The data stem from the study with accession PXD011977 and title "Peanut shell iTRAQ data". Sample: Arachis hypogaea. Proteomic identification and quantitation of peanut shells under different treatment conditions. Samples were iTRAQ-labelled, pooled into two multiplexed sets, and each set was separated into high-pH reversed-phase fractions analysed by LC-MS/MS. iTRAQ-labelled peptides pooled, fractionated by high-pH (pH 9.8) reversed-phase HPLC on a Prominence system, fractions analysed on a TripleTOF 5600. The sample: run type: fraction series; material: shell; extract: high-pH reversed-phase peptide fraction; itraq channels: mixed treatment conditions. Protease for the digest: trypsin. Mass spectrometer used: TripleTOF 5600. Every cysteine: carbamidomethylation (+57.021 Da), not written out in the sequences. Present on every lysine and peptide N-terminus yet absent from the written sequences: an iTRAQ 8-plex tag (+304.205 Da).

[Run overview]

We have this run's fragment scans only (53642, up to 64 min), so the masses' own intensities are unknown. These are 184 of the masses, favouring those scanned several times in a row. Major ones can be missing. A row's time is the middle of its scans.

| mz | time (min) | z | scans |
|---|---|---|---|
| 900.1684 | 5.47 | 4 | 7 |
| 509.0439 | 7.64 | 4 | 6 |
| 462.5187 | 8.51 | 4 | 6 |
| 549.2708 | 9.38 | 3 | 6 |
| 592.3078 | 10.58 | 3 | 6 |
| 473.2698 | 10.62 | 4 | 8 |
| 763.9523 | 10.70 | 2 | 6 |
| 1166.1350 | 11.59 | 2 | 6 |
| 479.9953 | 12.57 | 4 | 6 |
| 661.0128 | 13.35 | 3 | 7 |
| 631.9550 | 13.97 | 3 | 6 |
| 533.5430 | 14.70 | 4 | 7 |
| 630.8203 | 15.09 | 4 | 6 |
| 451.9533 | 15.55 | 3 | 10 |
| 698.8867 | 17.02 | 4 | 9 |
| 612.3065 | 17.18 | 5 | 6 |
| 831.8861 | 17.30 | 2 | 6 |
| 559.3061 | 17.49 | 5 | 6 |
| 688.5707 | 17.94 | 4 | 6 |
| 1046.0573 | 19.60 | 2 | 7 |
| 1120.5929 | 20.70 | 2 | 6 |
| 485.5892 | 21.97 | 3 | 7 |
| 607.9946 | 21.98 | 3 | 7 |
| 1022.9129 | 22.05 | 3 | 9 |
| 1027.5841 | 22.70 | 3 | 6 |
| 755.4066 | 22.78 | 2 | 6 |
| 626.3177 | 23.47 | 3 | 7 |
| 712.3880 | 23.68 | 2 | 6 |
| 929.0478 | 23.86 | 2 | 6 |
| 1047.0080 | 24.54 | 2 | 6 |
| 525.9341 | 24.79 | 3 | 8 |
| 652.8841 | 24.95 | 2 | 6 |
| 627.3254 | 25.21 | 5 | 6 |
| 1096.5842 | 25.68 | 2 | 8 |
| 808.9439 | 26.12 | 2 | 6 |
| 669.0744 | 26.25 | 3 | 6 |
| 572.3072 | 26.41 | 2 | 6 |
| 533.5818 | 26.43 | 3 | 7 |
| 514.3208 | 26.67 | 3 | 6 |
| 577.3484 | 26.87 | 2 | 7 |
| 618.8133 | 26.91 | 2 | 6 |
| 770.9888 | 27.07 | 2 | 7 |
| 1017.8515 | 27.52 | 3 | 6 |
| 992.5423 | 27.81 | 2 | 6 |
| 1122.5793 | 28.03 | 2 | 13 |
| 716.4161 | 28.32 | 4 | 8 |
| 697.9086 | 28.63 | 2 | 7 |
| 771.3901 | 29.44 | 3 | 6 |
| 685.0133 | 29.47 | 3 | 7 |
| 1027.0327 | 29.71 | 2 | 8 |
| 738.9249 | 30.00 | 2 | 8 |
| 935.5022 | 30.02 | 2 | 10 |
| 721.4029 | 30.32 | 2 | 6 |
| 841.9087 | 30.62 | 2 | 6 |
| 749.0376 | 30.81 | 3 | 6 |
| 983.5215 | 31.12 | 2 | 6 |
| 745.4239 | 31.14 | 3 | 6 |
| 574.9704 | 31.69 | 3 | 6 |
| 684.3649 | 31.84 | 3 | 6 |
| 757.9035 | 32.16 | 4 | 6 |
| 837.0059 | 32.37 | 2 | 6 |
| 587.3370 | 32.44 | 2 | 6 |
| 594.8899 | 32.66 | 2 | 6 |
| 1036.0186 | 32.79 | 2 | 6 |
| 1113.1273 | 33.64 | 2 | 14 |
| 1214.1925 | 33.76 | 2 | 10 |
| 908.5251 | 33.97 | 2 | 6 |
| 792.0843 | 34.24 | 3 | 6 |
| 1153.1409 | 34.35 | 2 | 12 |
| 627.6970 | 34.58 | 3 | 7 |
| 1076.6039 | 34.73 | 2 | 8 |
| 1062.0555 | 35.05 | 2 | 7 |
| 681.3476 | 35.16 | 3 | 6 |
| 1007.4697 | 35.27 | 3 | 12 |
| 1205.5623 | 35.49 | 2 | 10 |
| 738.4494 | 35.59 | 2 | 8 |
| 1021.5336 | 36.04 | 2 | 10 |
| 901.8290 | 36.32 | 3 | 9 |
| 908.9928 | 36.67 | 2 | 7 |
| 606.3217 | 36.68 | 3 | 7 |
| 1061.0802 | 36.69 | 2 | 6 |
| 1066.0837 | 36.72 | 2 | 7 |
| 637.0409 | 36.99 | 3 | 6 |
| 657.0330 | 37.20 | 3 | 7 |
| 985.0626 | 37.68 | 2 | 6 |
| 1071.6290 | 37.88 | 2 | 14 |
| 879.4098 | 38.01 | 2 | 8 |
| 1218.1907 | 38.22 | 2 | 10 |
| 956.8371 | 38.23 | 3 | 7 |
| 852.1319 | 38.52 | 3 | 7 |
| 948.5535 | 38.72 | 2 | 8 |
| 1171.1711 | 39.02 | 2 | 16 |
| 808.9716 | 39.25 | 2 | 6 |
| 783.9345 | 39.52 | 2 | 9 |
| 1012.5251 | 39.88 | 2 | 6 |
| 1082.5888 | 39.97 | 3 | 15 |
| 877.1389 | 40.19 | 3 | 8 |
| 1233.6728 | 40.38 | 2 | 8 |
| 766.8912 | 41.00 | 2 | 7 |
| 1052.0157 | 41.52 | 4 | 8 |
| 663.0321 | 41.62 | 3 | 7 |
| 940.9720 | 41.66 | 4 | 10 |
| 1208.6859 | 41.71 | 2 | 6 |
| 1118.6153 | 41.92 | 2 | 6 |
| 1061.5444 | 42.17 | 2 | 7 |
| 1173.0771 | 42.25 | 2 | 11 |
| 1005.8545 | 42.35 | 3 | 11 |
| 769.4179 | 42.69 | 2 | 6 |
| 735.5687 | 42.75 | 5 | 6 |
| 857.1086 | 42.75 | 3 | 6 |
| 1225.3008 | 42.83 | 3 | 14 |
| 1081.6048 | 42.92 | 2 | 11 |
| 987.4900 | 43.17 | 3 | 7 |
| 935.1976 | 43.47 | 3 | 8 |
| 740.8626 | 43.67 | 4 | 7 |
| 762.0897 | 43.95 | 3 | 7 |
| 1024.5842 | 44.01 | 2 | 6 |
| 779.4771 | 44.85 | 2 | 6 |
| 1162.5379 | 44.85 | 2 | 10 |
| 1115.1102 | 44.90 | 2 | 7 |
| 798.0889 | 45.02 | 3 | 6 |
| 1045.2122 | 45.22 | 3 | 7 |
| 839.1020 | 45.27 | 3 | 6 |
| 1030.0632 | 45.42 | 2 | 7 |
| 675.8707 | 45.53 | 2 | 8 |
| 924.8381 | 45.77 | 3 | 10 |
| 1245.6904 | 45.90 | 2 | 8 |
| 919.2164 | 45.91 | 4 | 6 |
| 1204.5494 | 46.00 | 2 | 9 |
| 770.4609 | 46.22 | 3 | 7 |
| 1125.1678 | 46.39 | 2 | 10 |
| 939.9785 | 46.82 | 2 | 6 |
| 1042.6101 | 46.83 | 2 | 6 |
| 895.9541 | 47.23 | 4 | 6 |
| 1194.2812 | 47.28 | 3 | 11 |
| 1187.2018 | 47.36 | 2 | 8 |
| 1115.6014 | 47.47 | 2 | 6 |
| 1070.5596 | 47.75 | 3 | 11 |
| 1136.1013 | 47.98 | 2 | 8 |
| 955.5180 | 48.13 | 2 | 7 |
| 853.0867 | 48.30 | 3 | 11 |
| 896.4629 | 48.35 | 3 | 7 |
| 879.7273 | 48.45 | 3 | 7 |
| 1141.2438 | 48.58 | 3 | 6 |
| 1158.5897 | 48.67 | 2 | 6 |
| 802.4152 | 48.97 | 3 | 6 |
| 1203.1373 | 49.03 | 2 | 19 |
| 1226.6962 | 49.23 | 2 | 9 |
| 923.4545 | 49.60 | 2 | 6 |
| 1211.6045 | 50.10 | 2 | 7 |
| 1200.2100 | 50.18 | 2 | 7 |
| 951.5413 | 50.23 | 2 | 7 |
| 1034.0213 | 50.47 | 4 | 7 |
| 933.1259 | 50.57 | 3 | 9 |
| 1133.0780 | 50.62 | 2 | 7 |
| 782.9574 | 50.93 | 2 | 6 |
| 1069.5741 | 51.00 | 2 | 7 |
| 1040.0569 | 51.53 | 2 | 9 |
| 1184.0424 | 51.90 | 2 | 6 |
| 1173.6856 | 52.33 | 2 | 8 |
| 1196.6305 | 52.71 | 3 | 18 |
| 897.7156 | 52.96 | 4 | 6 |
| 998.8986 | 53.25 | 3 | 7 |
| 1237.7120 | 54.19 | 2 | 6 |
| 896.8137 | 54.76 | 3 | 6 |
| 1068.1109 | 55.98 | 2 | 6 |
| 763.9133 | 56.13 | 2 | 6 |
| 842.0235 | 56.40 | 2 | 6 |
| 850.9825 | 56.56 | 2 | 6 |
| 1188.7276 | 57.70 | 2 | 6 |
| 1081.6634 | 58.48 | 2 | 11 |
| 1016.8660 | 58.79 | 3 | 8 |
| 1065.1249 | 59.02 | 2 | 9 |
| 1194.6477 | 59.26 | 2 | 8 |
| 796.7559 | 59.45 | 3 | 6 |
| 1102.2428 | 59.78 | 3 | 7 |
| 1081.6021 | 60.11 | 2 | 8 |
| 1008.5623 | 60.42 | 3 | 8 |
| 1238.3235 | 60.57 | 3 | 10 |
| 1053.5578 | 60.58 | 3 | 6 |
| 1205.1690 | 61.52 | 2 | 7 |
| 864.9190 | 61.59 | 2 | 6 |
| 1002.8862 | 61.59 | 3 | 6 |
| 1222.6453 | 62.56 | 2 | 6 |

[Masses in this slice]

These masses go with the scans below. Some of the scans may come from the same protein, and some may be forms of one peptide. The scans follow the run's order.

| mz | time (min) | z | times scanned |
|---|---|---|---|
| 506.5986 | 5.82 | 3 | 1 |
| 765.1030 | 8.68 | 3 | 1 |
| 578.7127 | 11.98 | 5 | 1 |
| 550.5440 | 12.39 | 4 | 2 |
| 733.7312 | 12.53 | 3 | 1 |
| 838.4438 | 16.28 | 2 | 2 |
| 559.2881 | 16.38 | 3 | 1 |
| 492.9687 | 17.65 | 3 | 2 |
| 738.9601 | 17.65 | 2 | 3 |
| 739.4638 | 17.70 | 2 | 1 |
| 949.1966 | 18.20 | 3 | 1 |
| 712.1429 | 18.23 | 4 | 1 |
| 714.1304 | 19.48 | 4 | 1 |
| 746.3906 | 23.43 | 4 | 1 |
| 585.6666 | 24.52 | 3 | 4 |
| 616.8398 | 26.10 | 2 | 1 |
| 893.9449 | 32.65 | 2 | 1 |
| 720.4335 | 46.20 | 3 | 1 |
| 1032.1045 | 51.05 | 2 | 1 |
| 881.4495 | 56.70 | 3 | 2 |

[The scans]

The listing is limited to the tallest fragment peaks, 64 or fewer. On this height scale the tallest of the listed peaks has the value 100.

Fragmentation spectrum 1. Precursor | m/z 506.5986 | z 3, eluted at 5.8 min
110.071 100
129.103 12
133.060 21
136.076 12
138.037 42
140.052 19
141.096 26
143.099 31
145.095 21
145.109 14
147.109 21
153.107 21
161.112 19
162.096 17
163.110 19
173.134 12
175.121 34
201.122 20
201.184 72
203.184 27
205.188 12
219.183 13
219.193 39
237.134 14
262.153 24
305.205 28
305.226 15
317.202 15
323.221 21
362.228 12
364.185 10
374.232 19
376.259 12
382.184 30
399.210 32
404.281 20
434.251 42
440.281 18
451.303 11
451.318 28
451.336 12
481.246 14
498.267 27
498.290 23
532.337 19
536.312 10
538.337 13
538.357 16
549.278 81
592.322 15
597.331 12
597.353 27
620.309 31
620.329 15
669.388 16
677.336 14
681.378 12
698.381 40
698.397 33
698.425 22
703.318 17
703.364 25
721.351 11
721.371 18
Best candidate: EDATVTVVHSR (very high, 99%)
Ion assignments: 110.07: imm. H | 549.28: b2 | 434.25: b1 | 175.12: y1 | 698.40: y6 | 399.21: y3 | 382.18: y3-NH3 | 597.35: y5 | 703.36: b4-H2O | 262.15: y2 | 498.29: y4 | 721.37: b4 | 592.32: a3 | 620.33: b3 | 481.25: y4-NH3 | 681.38: y6-NH3

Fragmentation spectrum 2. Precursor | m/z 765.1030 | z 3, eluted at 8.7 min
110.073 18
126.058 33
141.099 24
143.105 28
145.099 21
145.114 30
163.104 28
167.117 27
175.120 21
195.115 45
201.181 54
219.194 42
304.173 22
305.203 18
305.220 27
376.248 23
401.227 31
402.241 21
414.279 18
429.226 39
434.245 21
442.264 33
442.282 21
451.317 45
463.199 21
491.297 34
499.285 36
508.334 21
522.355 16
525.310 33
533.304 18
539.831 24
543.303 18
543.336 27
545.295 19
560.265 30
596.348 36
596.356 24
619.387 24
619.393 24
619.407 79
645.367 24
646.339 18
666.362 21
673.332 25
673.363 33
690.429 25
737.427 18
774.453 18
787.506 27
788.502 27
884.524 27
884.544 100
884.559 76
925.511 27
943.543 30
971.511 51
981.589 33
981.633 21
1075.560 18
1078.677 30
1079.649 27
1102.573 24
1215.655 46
Best candidate: HTPPPHMIPPPPAPAK (very high, 99%)
Ion assignments: 884.54: y6 | 619.41: y3 | 1215.66: b8 | 451.32: y1 | 429.23: int(PPPH) | 491.30: y7²⁺ | 525.31: b2-H2O | 442.26: b1 | 981.59: y7 | 1078.68: y8 | 560.27: int(PPPHM) | 787.51: y5 | 788.50: y5 isotope | 1102.57: b7 | 539.83: y8²⁺ | 110.07: imm. H | 414.28: a1 | 737.43: b4 | 522.36: y2

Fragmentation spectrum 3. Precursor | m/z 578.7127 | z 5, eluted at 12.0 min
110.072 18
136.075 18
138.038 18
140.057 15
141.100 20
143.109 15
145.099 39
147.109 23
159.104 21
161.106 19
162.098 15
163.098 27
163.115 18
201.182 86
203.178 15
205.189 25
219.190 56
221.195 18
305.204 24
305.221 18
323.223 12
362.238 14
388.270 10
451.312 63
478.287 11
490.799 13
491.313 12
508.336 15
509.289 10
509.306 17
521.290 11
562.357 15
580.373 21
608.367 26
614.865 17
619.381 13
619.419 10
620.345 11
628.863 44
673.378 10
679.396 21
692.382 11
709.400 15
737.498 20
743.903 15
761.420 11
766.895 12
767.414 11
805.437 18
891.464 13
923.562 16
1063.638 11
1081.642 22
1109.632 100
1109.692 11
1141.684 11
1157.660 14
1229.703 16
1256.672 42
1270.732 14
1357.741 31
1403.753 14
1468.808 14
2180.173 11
Best candidate: KGEGEFFESEKEEK (very high, 99%)
Ion assignments: 1109.63: b5 | 451.31: y1 | 628.86: b6²⁺ | 1256.67: b6 | 1357.74: y6 | 679.40: y6²⁺ | 737.50: b1 | 923.56: b3 | 562.36: y2-H2O | 709.40: y3 | 743.90: y7²⁺ | 1468.81: y7-H2O | 1270.73: y5 | 1403.75: b7 | 490.80: b4²⁺ | 766.90: b8²⁺ | 1141.68: y4 | 620.35: b6-NH3²⁺ | 692.38: y3-NH3

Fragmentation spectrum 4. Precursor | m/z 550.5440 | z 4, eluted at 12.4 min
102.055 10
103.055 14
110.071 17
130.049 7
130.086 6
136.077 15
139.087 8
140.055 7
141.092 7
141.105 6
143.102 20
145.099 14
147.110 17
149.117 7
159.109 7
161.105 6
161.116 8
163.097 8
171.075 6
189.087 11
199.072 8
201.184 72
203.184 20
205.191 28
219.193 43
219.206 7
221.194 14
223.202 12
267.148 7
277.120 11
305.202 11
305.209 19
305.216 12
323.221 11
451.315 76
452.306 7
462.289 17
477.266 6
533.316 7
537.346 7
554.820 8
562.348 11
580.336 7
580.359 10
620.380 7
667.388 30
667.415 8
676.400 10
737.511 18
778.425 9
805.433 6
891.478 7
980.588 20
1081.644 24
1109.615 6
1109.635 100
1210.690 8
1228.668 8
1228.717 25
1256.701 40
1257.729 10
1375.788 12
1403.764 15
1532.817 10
Compared with scan 3, this peptide measures about 690.38 Da lighter. Shared peaks include that scan's b1, b5, b7 and y1. Shifted by that mass: that scan's y5 to 580.36 (y2 here).
Best candidate: KGEGEFFESEK (very high, 99%)
Ion assignments: 1109.64: b5 | 451.32: y1 | 1256.70: b6 | 667.39: y3 | 1081.64: a5 | 980.59: b4 | 305.21: cleaved tag | 737.51: b1 | 462.29: b3²⁺ | 1403.76: b7 | 562.35: y2-H2O | 1532.82: b8 | 580.36: y2 | 102.06: imm. E | 778.43: y4-H2O

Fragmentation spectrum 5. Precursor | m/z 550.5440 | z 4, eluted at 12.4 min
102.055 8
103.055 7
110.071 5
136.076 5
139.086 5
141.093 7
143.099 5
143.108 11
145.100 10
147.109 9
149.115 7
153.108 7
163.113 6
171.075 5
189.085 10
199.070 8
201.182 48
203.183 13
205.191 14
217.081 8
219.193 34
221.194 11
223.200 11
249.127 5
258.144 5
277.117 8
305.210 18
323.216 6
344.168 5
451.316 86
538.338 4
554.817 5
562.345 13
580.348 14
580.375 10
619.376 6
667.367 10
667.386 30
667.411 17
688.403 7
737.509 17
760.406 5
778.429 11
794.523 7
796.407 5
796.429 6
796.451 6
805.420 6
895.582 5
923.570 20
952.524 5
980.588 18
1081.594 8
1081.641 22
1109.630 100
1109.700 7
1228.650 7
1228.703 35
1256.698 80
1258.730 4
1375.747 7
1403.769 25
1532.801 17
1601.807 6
The same precursor as scan 4 and at about the same time. Shared peaks include that scan's b4, b5, b6, b7, b8, y1, y2 and y3.
Best candidate: KGEGEFFESEK (very high, 99%)
Ion assignments: 1109.63: b5 | 451.32: y1 | 1256.70: b6 | 1228.70: a6 | 667.39: y3 | 1403.77: b7 | 1081.64: a5 | 923.57: b3 | 980.59: b4 | 305.21: cleaved tag | 737.51: b1 | 1532.80: b8 | 580.35: y2 | 562.35: y2-H2O | 189.09: int(ES-CO) | 277.12: int(EF) | 199.07: int(ES-H2O) | 217.08: int(ES) | 102.06: imm. E | 794.52: b2 | 796.43: y4 | 895.58: a3

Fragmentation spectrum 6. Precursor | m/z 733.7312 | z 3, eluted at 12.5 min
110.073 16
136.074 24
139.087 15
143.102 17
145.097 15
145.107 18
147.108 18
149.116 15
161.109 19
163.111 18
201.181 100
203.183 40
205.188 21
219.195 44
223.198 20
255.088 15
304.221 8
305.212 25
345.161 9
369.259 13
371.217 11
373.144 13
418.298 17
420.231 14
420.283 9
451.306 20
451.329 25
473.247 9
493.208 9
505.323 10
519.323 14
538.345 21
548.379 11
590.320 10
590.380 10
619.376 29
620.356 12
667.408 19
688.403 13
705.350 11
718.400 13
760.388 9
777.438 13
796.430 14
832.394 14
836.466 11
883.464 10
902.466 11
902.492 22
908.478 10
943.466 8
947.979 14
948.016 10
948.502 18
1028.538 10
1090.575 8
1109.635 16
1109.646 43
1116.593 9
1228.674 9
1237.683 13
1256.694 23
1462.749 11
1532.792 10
Same neutral mass as scan 4, at another charge and at about the same time. Shared peaks include that scan's b5, b6 and b8.
Best candidate: KGEGEFFESEK (high, 90%)
Ion assignments: 1109.65: b5 | 305.21: cleaved tag | 1256.69: b6 | 796.43: y4 | 369.26: b1²⁺ | 620.36: b6-NH3²⁺ | 1532.79: b8 | 1090.58: y6

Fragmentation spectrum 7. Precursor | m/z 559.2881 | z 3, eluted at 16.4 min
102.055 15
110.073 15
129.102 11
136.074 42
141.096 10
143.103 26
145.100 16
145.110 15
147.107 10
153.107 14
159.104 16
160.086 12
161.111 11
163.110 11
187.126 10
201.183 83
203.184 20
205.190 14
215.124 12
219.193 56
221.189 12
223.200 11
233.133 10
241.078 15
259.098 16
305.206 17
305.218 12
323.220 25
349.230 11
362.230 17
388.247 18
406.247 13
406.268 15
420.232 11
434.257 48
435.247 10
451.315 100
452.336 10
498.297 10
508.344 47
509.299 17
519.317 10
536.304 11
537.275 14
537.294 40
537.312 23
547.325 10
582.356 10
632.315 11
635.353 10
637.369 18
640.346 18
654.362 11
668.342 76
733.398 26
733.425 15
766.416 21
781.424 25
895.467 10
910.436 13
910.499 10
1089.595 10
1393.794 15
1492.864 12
Best candidate: TMMLEEEGK (very high, 99%)
Ion assignments: 451.32: y1 | 668.34: b3 | 508.34: y2 | 537.29: b2 | 781.42: b4 | 766.42: y4 | 640.35: a3 | 509.30: a2 | 406.27: b1 | 102.06: imm. E | 895.47: y5

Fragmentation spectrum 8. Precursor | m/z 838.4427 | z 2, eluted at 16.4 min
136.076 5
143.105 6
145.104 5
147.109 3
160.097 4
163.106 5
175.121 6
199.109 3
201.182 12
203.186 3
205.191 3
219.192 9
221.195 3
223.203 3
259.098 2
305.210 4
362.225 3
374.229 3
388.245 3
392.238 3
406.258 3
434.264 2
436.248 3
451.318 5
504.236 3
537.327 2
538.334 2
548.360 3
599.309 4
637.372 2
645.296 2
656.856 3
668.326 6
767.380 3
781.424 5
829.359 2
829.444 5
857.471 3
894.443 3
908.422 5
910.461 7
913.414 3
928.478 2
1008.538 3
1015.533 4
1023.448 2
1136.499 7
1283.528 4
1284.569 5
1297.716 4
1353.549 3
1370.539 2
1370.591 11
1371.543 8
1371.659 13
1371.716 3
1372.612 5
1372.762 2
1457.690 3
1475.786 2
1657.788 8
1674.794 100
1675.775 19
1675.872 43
Same neutral mass as scan 7, at another charge and at about the same time. Shared peaks include that scan's b1, b3, b4 and y1.
Best candidate: TMMLEEEGK (high, 90%)
Ion assignments: 1675.87: parent | 910.46: b5 | 668.33: b3 | 451.32: y1 | 829.44: parent-H2O²⁺ | 781.42: b4 | 305.21: cleaved tag | 406.26: b1 | 1008.54: y6 | 637.37: y3

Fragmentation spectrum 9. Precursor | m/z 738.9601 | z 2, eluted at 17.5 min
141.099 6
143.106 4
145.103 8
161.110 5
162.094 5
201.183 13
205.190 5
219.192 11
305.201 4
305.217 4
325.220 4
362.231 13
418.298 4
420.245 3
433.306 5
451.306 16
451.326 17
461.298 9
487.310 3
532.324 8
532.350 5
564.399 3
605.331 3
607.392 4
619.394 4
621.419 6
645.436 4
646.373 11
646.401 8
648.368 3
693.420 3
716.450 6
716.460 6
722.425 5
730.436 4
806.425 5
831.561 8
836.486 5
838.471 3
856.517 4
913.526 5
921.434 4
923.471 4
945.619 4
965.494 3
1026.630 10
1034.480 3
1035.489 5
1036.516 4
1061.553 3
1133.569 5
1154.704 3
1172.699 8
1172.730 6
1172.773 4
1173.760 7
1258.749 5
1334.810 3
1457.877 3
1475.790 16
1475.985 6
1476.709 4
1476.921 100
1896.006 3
Best candidate: GVANPLGIK (very high, 99%)
Ion assignments: 1476.92: parent | 451.33: y1 | 362.23: b1 | 646.37: b4 | 1026.63: b8 | 461.30: b2 | 831.56: y5 | 621.42: y3 | 433.31: a2 | 913.53: b7 | 532.35: b3 | 945.62: y6 | 856.52: b6 | 564.40: y2

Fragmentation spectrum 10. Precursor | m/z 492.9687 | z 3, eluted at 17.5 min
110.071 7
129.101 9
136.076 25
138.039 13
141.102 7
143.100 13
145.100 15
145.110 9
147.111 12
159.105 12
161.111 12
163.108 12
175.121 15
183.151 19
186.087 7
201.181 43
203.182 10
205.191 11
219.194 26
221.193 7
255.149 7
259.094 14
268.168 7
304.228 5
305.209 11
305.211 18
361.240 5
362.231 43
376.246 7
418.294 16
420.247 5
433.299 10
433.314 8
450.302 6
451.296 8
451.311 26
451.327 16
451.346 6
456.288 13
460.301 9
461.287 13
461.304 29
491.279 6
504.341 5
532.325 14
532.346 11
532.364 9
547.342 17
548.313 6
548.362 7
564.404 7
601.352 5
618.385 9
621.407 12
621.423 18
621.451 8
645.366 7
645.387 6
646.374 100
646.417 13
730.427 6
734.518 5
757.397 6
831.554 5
The same neutral mass as scan 9, in a different charge state and at about the same time. The peaks in common include that scan's b1, b2, b3, b4, y2, y3 and y5.
Best candidate: GVANPLGIK (very high, 99%)
Ion assignments: 646.37: b4 | 362.23: b1 | 461.30: b2 | 451.31: y1 | 305.21: cleaved tag | 621.42: y3 | 532.35: b3 | 618.39: a4 | 433.31: a2 | 564.40: y2 | 268.17: int(PLG) | 734.52: y4 | 504.34: a3 | 831.55: y5

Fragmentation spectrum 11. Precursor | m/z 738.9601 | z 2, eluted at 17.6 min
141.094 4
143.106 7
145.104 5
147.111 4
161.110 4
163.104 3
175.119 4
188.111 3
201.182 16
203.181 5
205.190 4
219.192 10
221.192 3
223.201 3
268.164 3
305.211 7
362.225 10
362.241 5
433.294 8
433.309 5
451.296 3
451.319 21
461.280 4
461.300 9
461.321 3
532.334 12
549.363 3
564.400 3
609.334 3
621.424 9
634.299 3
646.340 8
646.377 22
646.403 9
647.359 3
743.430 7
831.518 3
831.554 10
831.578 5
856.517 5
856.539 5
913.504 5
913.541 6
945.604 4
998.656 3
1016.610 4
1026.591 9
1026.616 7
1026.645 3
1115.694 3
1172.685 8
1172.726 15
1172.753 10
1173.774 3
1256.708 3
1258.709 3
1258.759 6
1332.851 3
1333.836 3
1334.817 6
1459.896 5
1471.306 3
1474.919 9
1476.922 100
Same precursor as scan 9 and at about the same time. Recurring here: that scan's b6, b7, b8, y1, y2, y3, y5 and y6.
Best candidate: GVANPLGIK (very high, 99%)
Ion assignments: 1476.92: parent | 646.38: b4 | 451.32: y1 | 532.33: b3 | 831.55: y5 | 461.30: b2 | 621.42: y3 | 305.21: cleaved tag | 743.43: b5 | 1026.62: b8 | 913.54: b7 | 362.24: b1 | 433.31: a2 | 856.52: b6 | 945.60: y6 | 564.40: y2 | 268.16: int(PLG) | 1115.69: y8

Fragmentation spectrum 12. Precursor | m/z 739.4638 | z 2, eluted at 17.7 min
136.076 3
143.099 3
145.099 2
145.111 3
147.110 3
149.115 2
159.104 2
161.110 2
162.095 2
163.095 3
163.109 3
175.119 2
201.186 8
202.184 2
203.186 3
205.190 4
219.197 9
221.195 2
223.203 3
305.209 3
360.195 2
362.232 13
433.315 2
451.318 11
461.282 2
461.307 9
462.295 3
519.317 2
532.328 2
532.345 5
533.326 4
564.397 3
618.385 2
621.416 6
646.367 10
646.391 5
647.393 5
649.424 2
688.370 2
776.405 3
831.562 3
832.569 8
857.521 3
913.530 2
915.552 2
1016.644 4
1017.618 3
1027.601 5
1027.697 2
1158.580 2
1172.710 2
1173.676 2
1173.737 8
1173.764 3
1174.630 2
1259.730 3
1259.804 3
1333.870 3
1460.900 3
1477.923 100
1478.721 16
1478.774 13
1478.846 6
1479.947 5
Best candidate: GVANPLGIK selected as M+1 (high, 85%); else something unlisted (very low, 15%)
Ion assignments: 362.23: b1 | 451.32: y1 | 461.31: b2 | 832.57: y5 isotope | 621.42: y3 | 647.39: b4 isotope | 646.39: b4 | 532.35: b3 | 1016.64: y7 | 564.40: y2 | 831.56: y5 | 618.39: a4 | 433.32: a2 | 913.53: b7

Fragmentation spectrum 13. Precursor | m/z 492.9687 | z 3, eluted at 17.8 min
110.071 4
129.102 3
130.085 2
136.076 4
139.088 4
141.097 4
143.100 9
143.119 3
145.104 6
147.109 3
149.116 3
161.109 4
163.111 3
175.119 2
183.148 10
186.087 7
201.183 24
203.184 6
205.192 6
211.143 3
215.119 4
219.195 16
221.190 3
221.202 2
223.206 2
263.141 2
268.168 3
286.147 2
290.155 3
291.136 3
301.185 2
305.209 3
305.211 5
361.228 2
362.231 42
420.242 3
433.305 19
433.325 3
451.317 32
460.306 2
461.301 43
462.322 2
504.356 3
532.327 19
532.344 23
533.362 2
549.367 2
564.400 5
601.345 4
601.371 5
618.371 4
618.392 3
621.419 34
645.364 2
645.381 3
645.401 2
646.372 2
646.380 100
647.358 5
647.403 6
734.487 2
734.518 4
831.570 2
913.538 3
The same precursor as scan 10 and at about the same time. The peaks in common include scan 10's b1, b2, b3, b4, y1, y2, y3 and y5.
Best candidate: GVANPLGIK (very high, 99%)
Ion assignments: 646.38: b4 | 461.30: b2 | 362.23: b1 | 621.42: y3 | 451.32: y1 | 532.34: b3 | 433.31: a2 | 183.15: int(PL-CO) | 186.09: int(AN) | 564.40: y2 | 305.21: cleaved tag | 211.14: int(PL) | 913.54: b7 | 831.57: y5

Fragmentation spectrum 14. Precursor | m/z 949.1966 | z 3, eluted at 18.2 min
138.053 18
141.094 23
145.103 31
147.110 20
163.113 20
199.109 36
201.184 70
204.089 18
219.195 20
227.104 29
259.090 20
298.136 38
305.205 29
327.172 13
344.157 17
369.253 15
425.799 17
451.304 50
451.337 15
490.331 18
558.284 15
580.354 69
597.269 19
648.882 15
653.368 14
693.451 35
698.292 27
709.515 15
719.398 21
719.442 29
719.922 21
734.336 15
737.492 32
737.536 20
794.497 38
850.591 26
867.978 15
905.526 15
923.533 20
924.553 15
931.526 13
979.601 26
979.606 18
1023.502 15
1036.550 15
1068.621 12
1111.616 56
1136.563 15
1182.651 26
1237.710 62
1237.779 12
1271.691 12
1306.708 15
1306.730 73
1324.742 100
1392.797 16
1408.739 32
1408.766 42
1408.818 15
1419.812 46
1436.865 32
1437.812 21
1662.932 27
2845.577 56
Best candidate: KLEEESLPEASTETIEK (very high, 99%)
Ion assignments: 1324.74: b6 | 1306.73: b6-H2O | 580.35: y2 | 1237.71: b5 | 2845.58: parent | 1111.62: y7 | 1419.81: b7-H2O | 794.50: y4 | 298.14: int(PEA) | 693.45: y3 | 1408.74: y10 | 1182.65: y8 | 850.59: b2 | 1437.81: b7 | 923.53: y5 | 490.33: b3²⁺ | 425.80: b2²⁺ | 905.53: y5-H2O | 709.52: a1 | 369.25: b1²⁺ | 867.98: b10²⁺

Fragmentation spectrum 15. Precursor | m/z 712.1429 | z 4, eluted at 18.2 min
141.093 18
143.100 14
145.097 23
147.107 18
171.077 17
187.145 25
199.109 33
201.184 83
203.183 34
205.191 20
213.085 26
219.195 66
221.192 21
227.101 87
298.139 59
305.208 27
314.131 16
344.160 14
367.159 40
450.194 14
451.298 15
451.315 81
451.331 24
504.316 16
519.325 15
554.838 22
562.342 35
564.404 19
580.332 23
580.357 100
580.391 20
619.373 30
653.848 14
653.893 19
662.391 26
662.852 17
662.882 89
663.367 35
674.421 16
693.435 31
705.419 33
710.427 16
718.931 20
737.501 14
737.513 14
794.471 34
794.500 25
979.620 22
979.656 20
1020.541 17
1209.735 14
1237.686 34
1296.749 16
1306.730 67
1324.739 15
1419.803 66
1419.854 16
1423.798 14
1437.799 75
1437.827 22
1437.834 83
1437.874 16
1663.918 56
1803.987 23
Same neutral mass as scan 14, at another charge and at about the same time. Recurring here: scan 14's b6, b7, y2, y3 and y4.
Best candidate: KLEEESLPEASTETIEK (very high, 99%)
Ion assignments: 580.36: y2 | 662.88: b6²⁺ | 1437.83: b7 | 451.32: y1 | 1306.73: b6-H2O | 298.14: int(PEA) | 1663.92: b9 | 562.34: y2-H2O | 693.44: y3 | 619.37: b5²⁺ | 305.21: cleaved tag | 794.50: y4 | 1803.99: b11-H2O | 554.84: b4²⁺ | 979.66: b3 | 710.43: b7-H2O²⁺ | 1296.75: a6 | 1419.85: b7-H2O | 1324.74: b6 | 737.51: b1

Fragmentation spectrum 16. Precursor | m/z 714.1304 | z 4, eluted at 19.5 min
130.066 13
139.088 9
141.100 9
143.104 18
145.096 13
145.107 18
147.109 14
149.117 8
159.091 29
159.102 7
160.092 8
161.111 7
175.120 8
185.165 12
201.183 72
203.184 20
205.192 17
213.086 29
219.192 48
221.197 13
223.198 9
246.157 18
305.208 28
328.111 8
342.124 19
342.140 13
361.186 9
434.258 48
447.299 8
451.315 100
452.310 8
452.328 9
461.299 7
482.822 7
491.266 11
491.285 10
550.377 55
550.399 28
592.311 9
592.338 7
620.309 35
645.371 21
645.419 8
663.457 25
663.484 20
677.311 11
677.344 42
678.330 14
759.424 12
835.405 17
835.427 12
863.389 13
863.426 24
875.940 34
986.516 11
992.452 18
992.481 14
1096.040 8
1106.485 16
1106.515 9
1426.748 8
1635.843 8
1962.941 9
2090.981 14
Best candidate: EGEGWENPKDPDEVLVK (very high, 99%)
Ion assignments: 451.32: y1 | 550.38: y2 | 434.26: b1 | 677.34: b4 | 620.31: b3 | 875.94: b10²⁺ | 159.09: imm. W | 305.21: cleaved tag | 663.46: y3 | 863.43: b5 | 992.45: b6 | 759.42: int(NPKD) | 491.29: b2 | 1962.94: b12 | 1106.52: b7 | 592.31: a3 | 1096.04: b14²⁺ | 1635.84: b9 | 328.11: int(DPD)

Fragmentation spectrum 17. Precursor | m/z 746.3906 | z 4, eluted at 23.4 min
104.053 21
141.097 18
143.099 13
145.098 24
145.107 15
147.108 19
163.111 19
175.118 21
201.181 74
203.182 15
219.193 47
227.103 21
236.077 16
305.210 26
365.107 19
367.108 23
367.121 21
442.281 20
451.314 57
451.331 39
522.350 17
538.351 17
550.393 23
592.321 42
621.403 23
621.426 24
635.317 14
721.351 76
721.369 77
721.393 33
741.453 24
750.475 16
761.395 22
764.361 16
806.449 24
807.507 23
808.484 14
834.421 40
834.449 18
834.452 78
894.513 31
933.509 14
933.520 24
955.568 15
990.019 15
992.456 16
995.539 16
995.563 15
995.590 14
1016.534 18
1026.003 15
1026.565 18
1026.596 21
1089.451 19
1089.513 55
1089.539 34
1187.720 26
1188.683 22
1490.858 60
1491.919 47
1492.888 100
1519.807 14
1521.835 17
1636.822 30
Best candidate: SEAELVATQLDKPEVEEETTR (very high, 99%)
Ion assignments: 834.45: b5 | 721.37: b4 | 1089.51: y9 | 592.32: b3 | 1636.82: y11 | 933.52: b6 | 761.40: y10²⁺ | 175.12: y1 | 1016.53: y15-H2O²⁺ | 1521.84: y10 | 992.46: y8 | 990.02: y14²⁺

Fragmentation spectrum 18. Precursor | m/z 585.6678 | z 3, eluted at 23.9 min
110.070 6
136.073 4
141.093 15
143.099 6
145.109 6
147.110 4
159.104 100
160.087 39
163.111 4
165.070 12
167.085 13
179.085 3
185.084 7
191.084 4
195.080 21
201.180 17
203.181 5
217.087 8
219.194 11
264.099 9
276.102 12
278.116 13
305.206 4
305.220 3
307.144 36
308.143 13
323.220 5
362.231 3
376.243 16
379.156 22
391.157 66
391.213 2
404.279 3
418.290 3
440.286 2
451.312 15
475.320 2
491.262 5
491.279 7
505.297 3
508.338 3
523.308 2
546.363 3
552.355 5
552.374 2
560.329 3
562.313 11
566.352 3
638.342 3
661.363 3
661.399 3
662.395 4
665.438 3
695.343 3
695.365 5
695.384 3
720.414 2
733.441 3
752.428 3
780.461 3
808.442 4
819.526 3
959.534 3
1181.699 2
Best candidate: AFDGLQGPLTK (high, 90%)
Ion assignments: 376.24: b1 | 451.31: y1 | 695.37: b4 | 808.44: b5 | 638.34: b3 | 819.53: y5 | 505.30: b2-H2O | 665.44: y3 | 523.31: b2 | 552.37: y2

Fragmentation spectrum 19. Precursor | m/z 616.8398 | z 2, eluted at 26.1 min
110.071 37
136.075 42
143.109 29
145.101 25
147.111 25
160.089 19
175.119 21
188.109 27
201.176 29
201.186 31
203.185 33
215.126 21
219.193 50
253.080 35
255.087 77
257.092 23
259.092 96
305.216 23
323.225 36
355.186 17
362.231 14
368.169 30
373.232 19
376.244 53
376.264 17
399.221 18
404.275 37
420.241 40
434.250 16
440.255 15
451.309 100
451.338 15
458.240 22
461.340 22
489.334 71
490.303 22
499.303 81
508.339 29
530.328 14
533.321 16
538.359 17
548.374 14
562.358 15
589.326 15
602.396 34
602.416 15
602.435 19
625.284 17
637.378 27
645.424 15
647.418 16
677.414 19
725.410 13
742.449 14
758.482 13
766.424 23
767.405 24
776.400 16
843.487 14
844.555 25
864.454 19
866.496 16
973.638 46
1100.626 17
Best candidate: unidentified

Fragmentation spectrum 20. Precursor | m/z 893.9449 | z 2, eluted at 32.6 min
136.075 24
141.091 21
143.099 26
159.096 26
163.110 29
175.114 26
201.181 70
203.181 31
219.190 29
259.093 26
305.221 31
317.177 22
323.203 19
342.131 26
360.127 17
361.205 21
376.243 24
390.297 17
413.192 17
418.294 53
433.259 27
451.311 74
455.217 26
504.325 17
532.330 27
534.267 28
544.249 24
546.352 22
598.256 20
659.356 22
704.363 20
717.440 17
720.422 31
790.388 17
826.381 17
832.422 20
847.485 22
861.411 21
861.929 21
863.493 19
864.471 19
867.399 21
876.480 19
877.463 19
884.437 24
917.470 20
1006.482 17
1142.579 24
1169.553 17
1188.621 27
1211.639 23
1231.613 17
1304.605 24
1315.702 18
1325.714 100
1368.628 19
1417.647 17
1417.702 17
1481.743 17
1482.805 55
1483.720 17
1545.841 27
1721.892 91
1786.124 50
Best candidate: INQWNLDFM[Oxidation]ER selected as M+1 (low, 45%); else something unlisted (low, 55%)
Ion assignments: 418.29: b1 | 532.33: b2 | 1188.62: b7 | 884.44: parent-H2O²⁺ | 598.26: y4 | 390.30: a1 | 826.38: y6

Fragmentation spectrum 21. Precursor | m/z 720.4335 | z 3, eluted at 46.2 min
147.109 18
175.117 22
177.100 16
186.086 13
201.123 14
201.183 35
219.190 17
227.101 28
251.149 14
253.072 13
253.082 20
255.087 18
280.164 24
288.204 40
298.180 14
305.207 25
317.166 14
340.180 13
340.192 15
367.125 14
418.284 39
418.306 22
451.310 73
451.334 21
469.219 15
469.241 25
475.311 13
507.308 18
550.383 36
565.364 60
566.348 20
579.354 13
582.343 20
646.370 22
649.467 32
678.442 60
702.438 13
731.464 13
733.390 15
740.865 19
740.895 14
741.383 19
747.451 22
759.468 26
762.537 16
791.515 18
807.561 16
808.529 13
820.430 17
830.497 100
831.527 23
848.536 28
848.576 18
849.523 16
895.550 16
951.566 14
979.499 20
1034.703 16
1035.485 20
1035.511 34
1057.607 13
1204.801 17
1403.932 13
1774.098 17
Best candidate: VAGNLAPELEVLVVK (very high, 99%)
Ion assignments: 830.50: b6 | 451.31: y1 | 550.38: y2 | 649.47: y3 | 759.47: b5 | 646.37: b4 | 762.54: y4 | 475.31: b2 | 731.46: a5

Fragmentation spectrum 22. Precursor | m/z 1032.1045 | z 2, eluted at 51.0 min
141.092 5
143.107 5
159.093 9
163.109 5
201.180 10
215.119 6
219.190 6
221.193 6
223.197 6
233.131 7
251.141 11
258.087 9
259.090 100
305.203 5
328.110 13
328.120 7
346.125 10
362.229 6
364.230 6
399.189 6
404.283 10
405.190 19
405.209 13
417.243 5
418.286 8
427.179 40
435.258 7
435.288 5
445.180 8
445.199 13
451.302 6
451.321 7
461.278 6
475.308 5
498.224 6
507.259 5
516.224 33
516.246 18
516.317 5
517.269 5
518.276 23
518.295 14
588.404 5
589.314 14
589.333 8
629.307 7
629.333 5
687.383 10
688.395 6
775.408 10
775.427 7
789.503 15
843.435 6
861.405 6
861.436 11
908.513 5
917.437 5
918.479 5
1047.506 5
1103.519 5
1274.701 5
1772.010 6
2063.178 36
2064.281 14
Best candidate: GIIWTNWVPQLK (high, 90%)
Ion assignments: 789.50: y4 | 362.23: b1 | 475.31: b2 | 1274.70: b8

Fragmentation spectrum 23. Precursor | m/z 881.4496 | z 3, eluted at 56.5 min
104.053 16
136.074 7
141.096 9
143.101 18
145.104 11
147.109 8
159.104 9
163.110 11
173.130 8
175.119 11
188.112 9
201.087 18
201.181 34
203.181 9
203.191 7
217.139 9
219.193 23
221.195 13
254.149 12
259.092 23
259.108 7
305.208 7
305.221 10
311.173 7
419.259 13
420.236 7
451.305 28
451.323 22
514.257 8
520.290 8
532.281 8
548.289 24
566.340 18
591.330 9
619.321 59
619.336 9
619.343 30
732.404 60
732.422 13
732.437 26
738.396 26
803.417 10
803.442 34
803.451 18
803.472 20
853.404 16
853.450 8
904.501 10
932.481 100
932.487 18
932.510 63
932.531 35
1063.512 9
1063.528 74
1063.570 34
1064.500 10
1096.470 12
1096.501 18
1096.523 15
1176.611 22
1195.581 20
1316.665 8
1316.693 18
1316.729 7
Best candidate: NEAIAEMIASLVNEDGDDK (very high, 99%)
Ion assignments: 1063.53: b7 | 932.51: b6 | 738.40: y4 | 548.29: b2 | 451.32: y1 | 1176.61: b8 | 1195.58: y8 | 1096.50: y7 | 566.34: y2 | 803.45: b5 | 1316.69: b10-H2O | 853.40: y5 | 104.05: imm. M | 419.26: b1 | 732.42: b4 | 904.50: a6 | 619.34: b3 | 591.33: a3

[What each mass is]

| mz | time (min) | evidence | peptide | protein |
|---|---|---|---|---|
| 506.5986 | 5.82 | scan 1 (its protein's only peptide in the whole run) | EDATVTVVHSR | Uncharacterized protein (A0A444ZM28) (rests on one peptide) |
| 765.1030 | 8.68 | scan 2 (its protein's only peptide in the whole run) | HTPPPHMIPPPPAPAK | Clathrin light chain (A0A444WYA2) (rests on one peptide) |
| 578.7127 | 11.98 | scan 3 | KGEGEFFESEKEEK | 60S ribosomal protein L6 (A0A444YQZ9) |
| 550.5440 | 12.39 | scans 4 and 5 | KGEGEFFESEK | 60S ribosomal protein L6 (A0A444YQZ9) |
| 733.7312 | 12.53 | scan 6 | KGEGEFFESEK | 60S ribosomal protein L6 (A0A444YQZ9) |
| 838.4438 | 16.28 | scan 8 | TMMLEEEGK | Uncharacterized protein (A0A445DBY4) |
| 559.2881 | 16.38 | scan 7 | TMMLEEEGK | Uncharacterized protein (A0A445DBY4) |
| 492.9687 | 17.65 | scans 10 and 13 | GVANPLGIK | Phospho-2-dehydro-3-deoxyheptonate aldolase (A0A445BAL3) |
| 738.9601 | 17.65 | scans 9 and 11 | GVANPLGIK | Phospho-2-dehydro-3-deoxyheptonate aldolase (A0A445BAL3) |
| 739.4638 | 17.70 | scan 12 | GVANPLGIK selected as M+1 | Phospho-2-dehydro-3-deoxyheptonate aldolase (A0A445BAL3) |
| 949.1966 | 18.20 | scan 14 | KLEEESLPEASTETIEK | Uncharacterized protein (A0A445BLD8) |
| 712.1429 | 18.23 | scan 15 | KLEEESLPEASTETIEK | Uncharacterized protein (A0A445BLD8) |
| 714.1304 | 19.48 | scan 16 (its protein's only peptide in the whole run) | EGEGWENPKDPDEVLVK | peptidylprolyl isomerase (A0A445DGU8) (rests on one peptide) |
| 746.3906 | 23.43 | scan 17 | SEAELVATQLDKPEVEEETTR | Uncharacterized protein (A0A445BLD8) |
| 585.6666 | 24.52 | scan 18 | AFDGLQGPLTK | Uncharacterized protein (A0A445DBY4) |
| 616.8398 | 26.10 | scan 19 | unassigned | - |
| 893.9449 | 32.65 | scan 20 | INQWNLDFM[Oxidation]ER selected as M+1 (only a guess) | Phospho-2-dehydro-3-deoxyheptonate aldolase (A0A445BAL3), if the peptide is right |
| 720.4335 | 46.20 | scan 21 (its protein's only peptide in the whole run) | VAGNLAPELEVLVVK | ENTH domain-containing protein (A0A445AW16) (rests on one peptide) |
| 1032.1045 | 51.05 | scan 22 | GIIWTNWVPQLK | a variant or close relative of Uncharacterized protein (A0A445DBY4) |
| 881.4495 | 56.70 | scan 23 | NEAIAEMIASLVNEDGDDK | a variant or close relative of Uncharacterized protein (A0A445BLD8) |

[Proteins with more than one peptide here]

- Scans 3, 4, 5 and 6: 2 peptides of 60S ribosomal protein L6 (Ahy_B06g084108, A0A444YQZ9). These scans cover residues 172-185 of its 534 residues.
- Scans 7, 8, 18 and 22: 3 peptides of Uncharacterized protein (Ahy_A04g017756, A0A445DBY4) or of its close relatives.
- Scans 14, 15, 17 and 23: 3 peptides of Uncharacterized protein (Ahy_A09g045038, A0A445BLD8) or of its close relatives.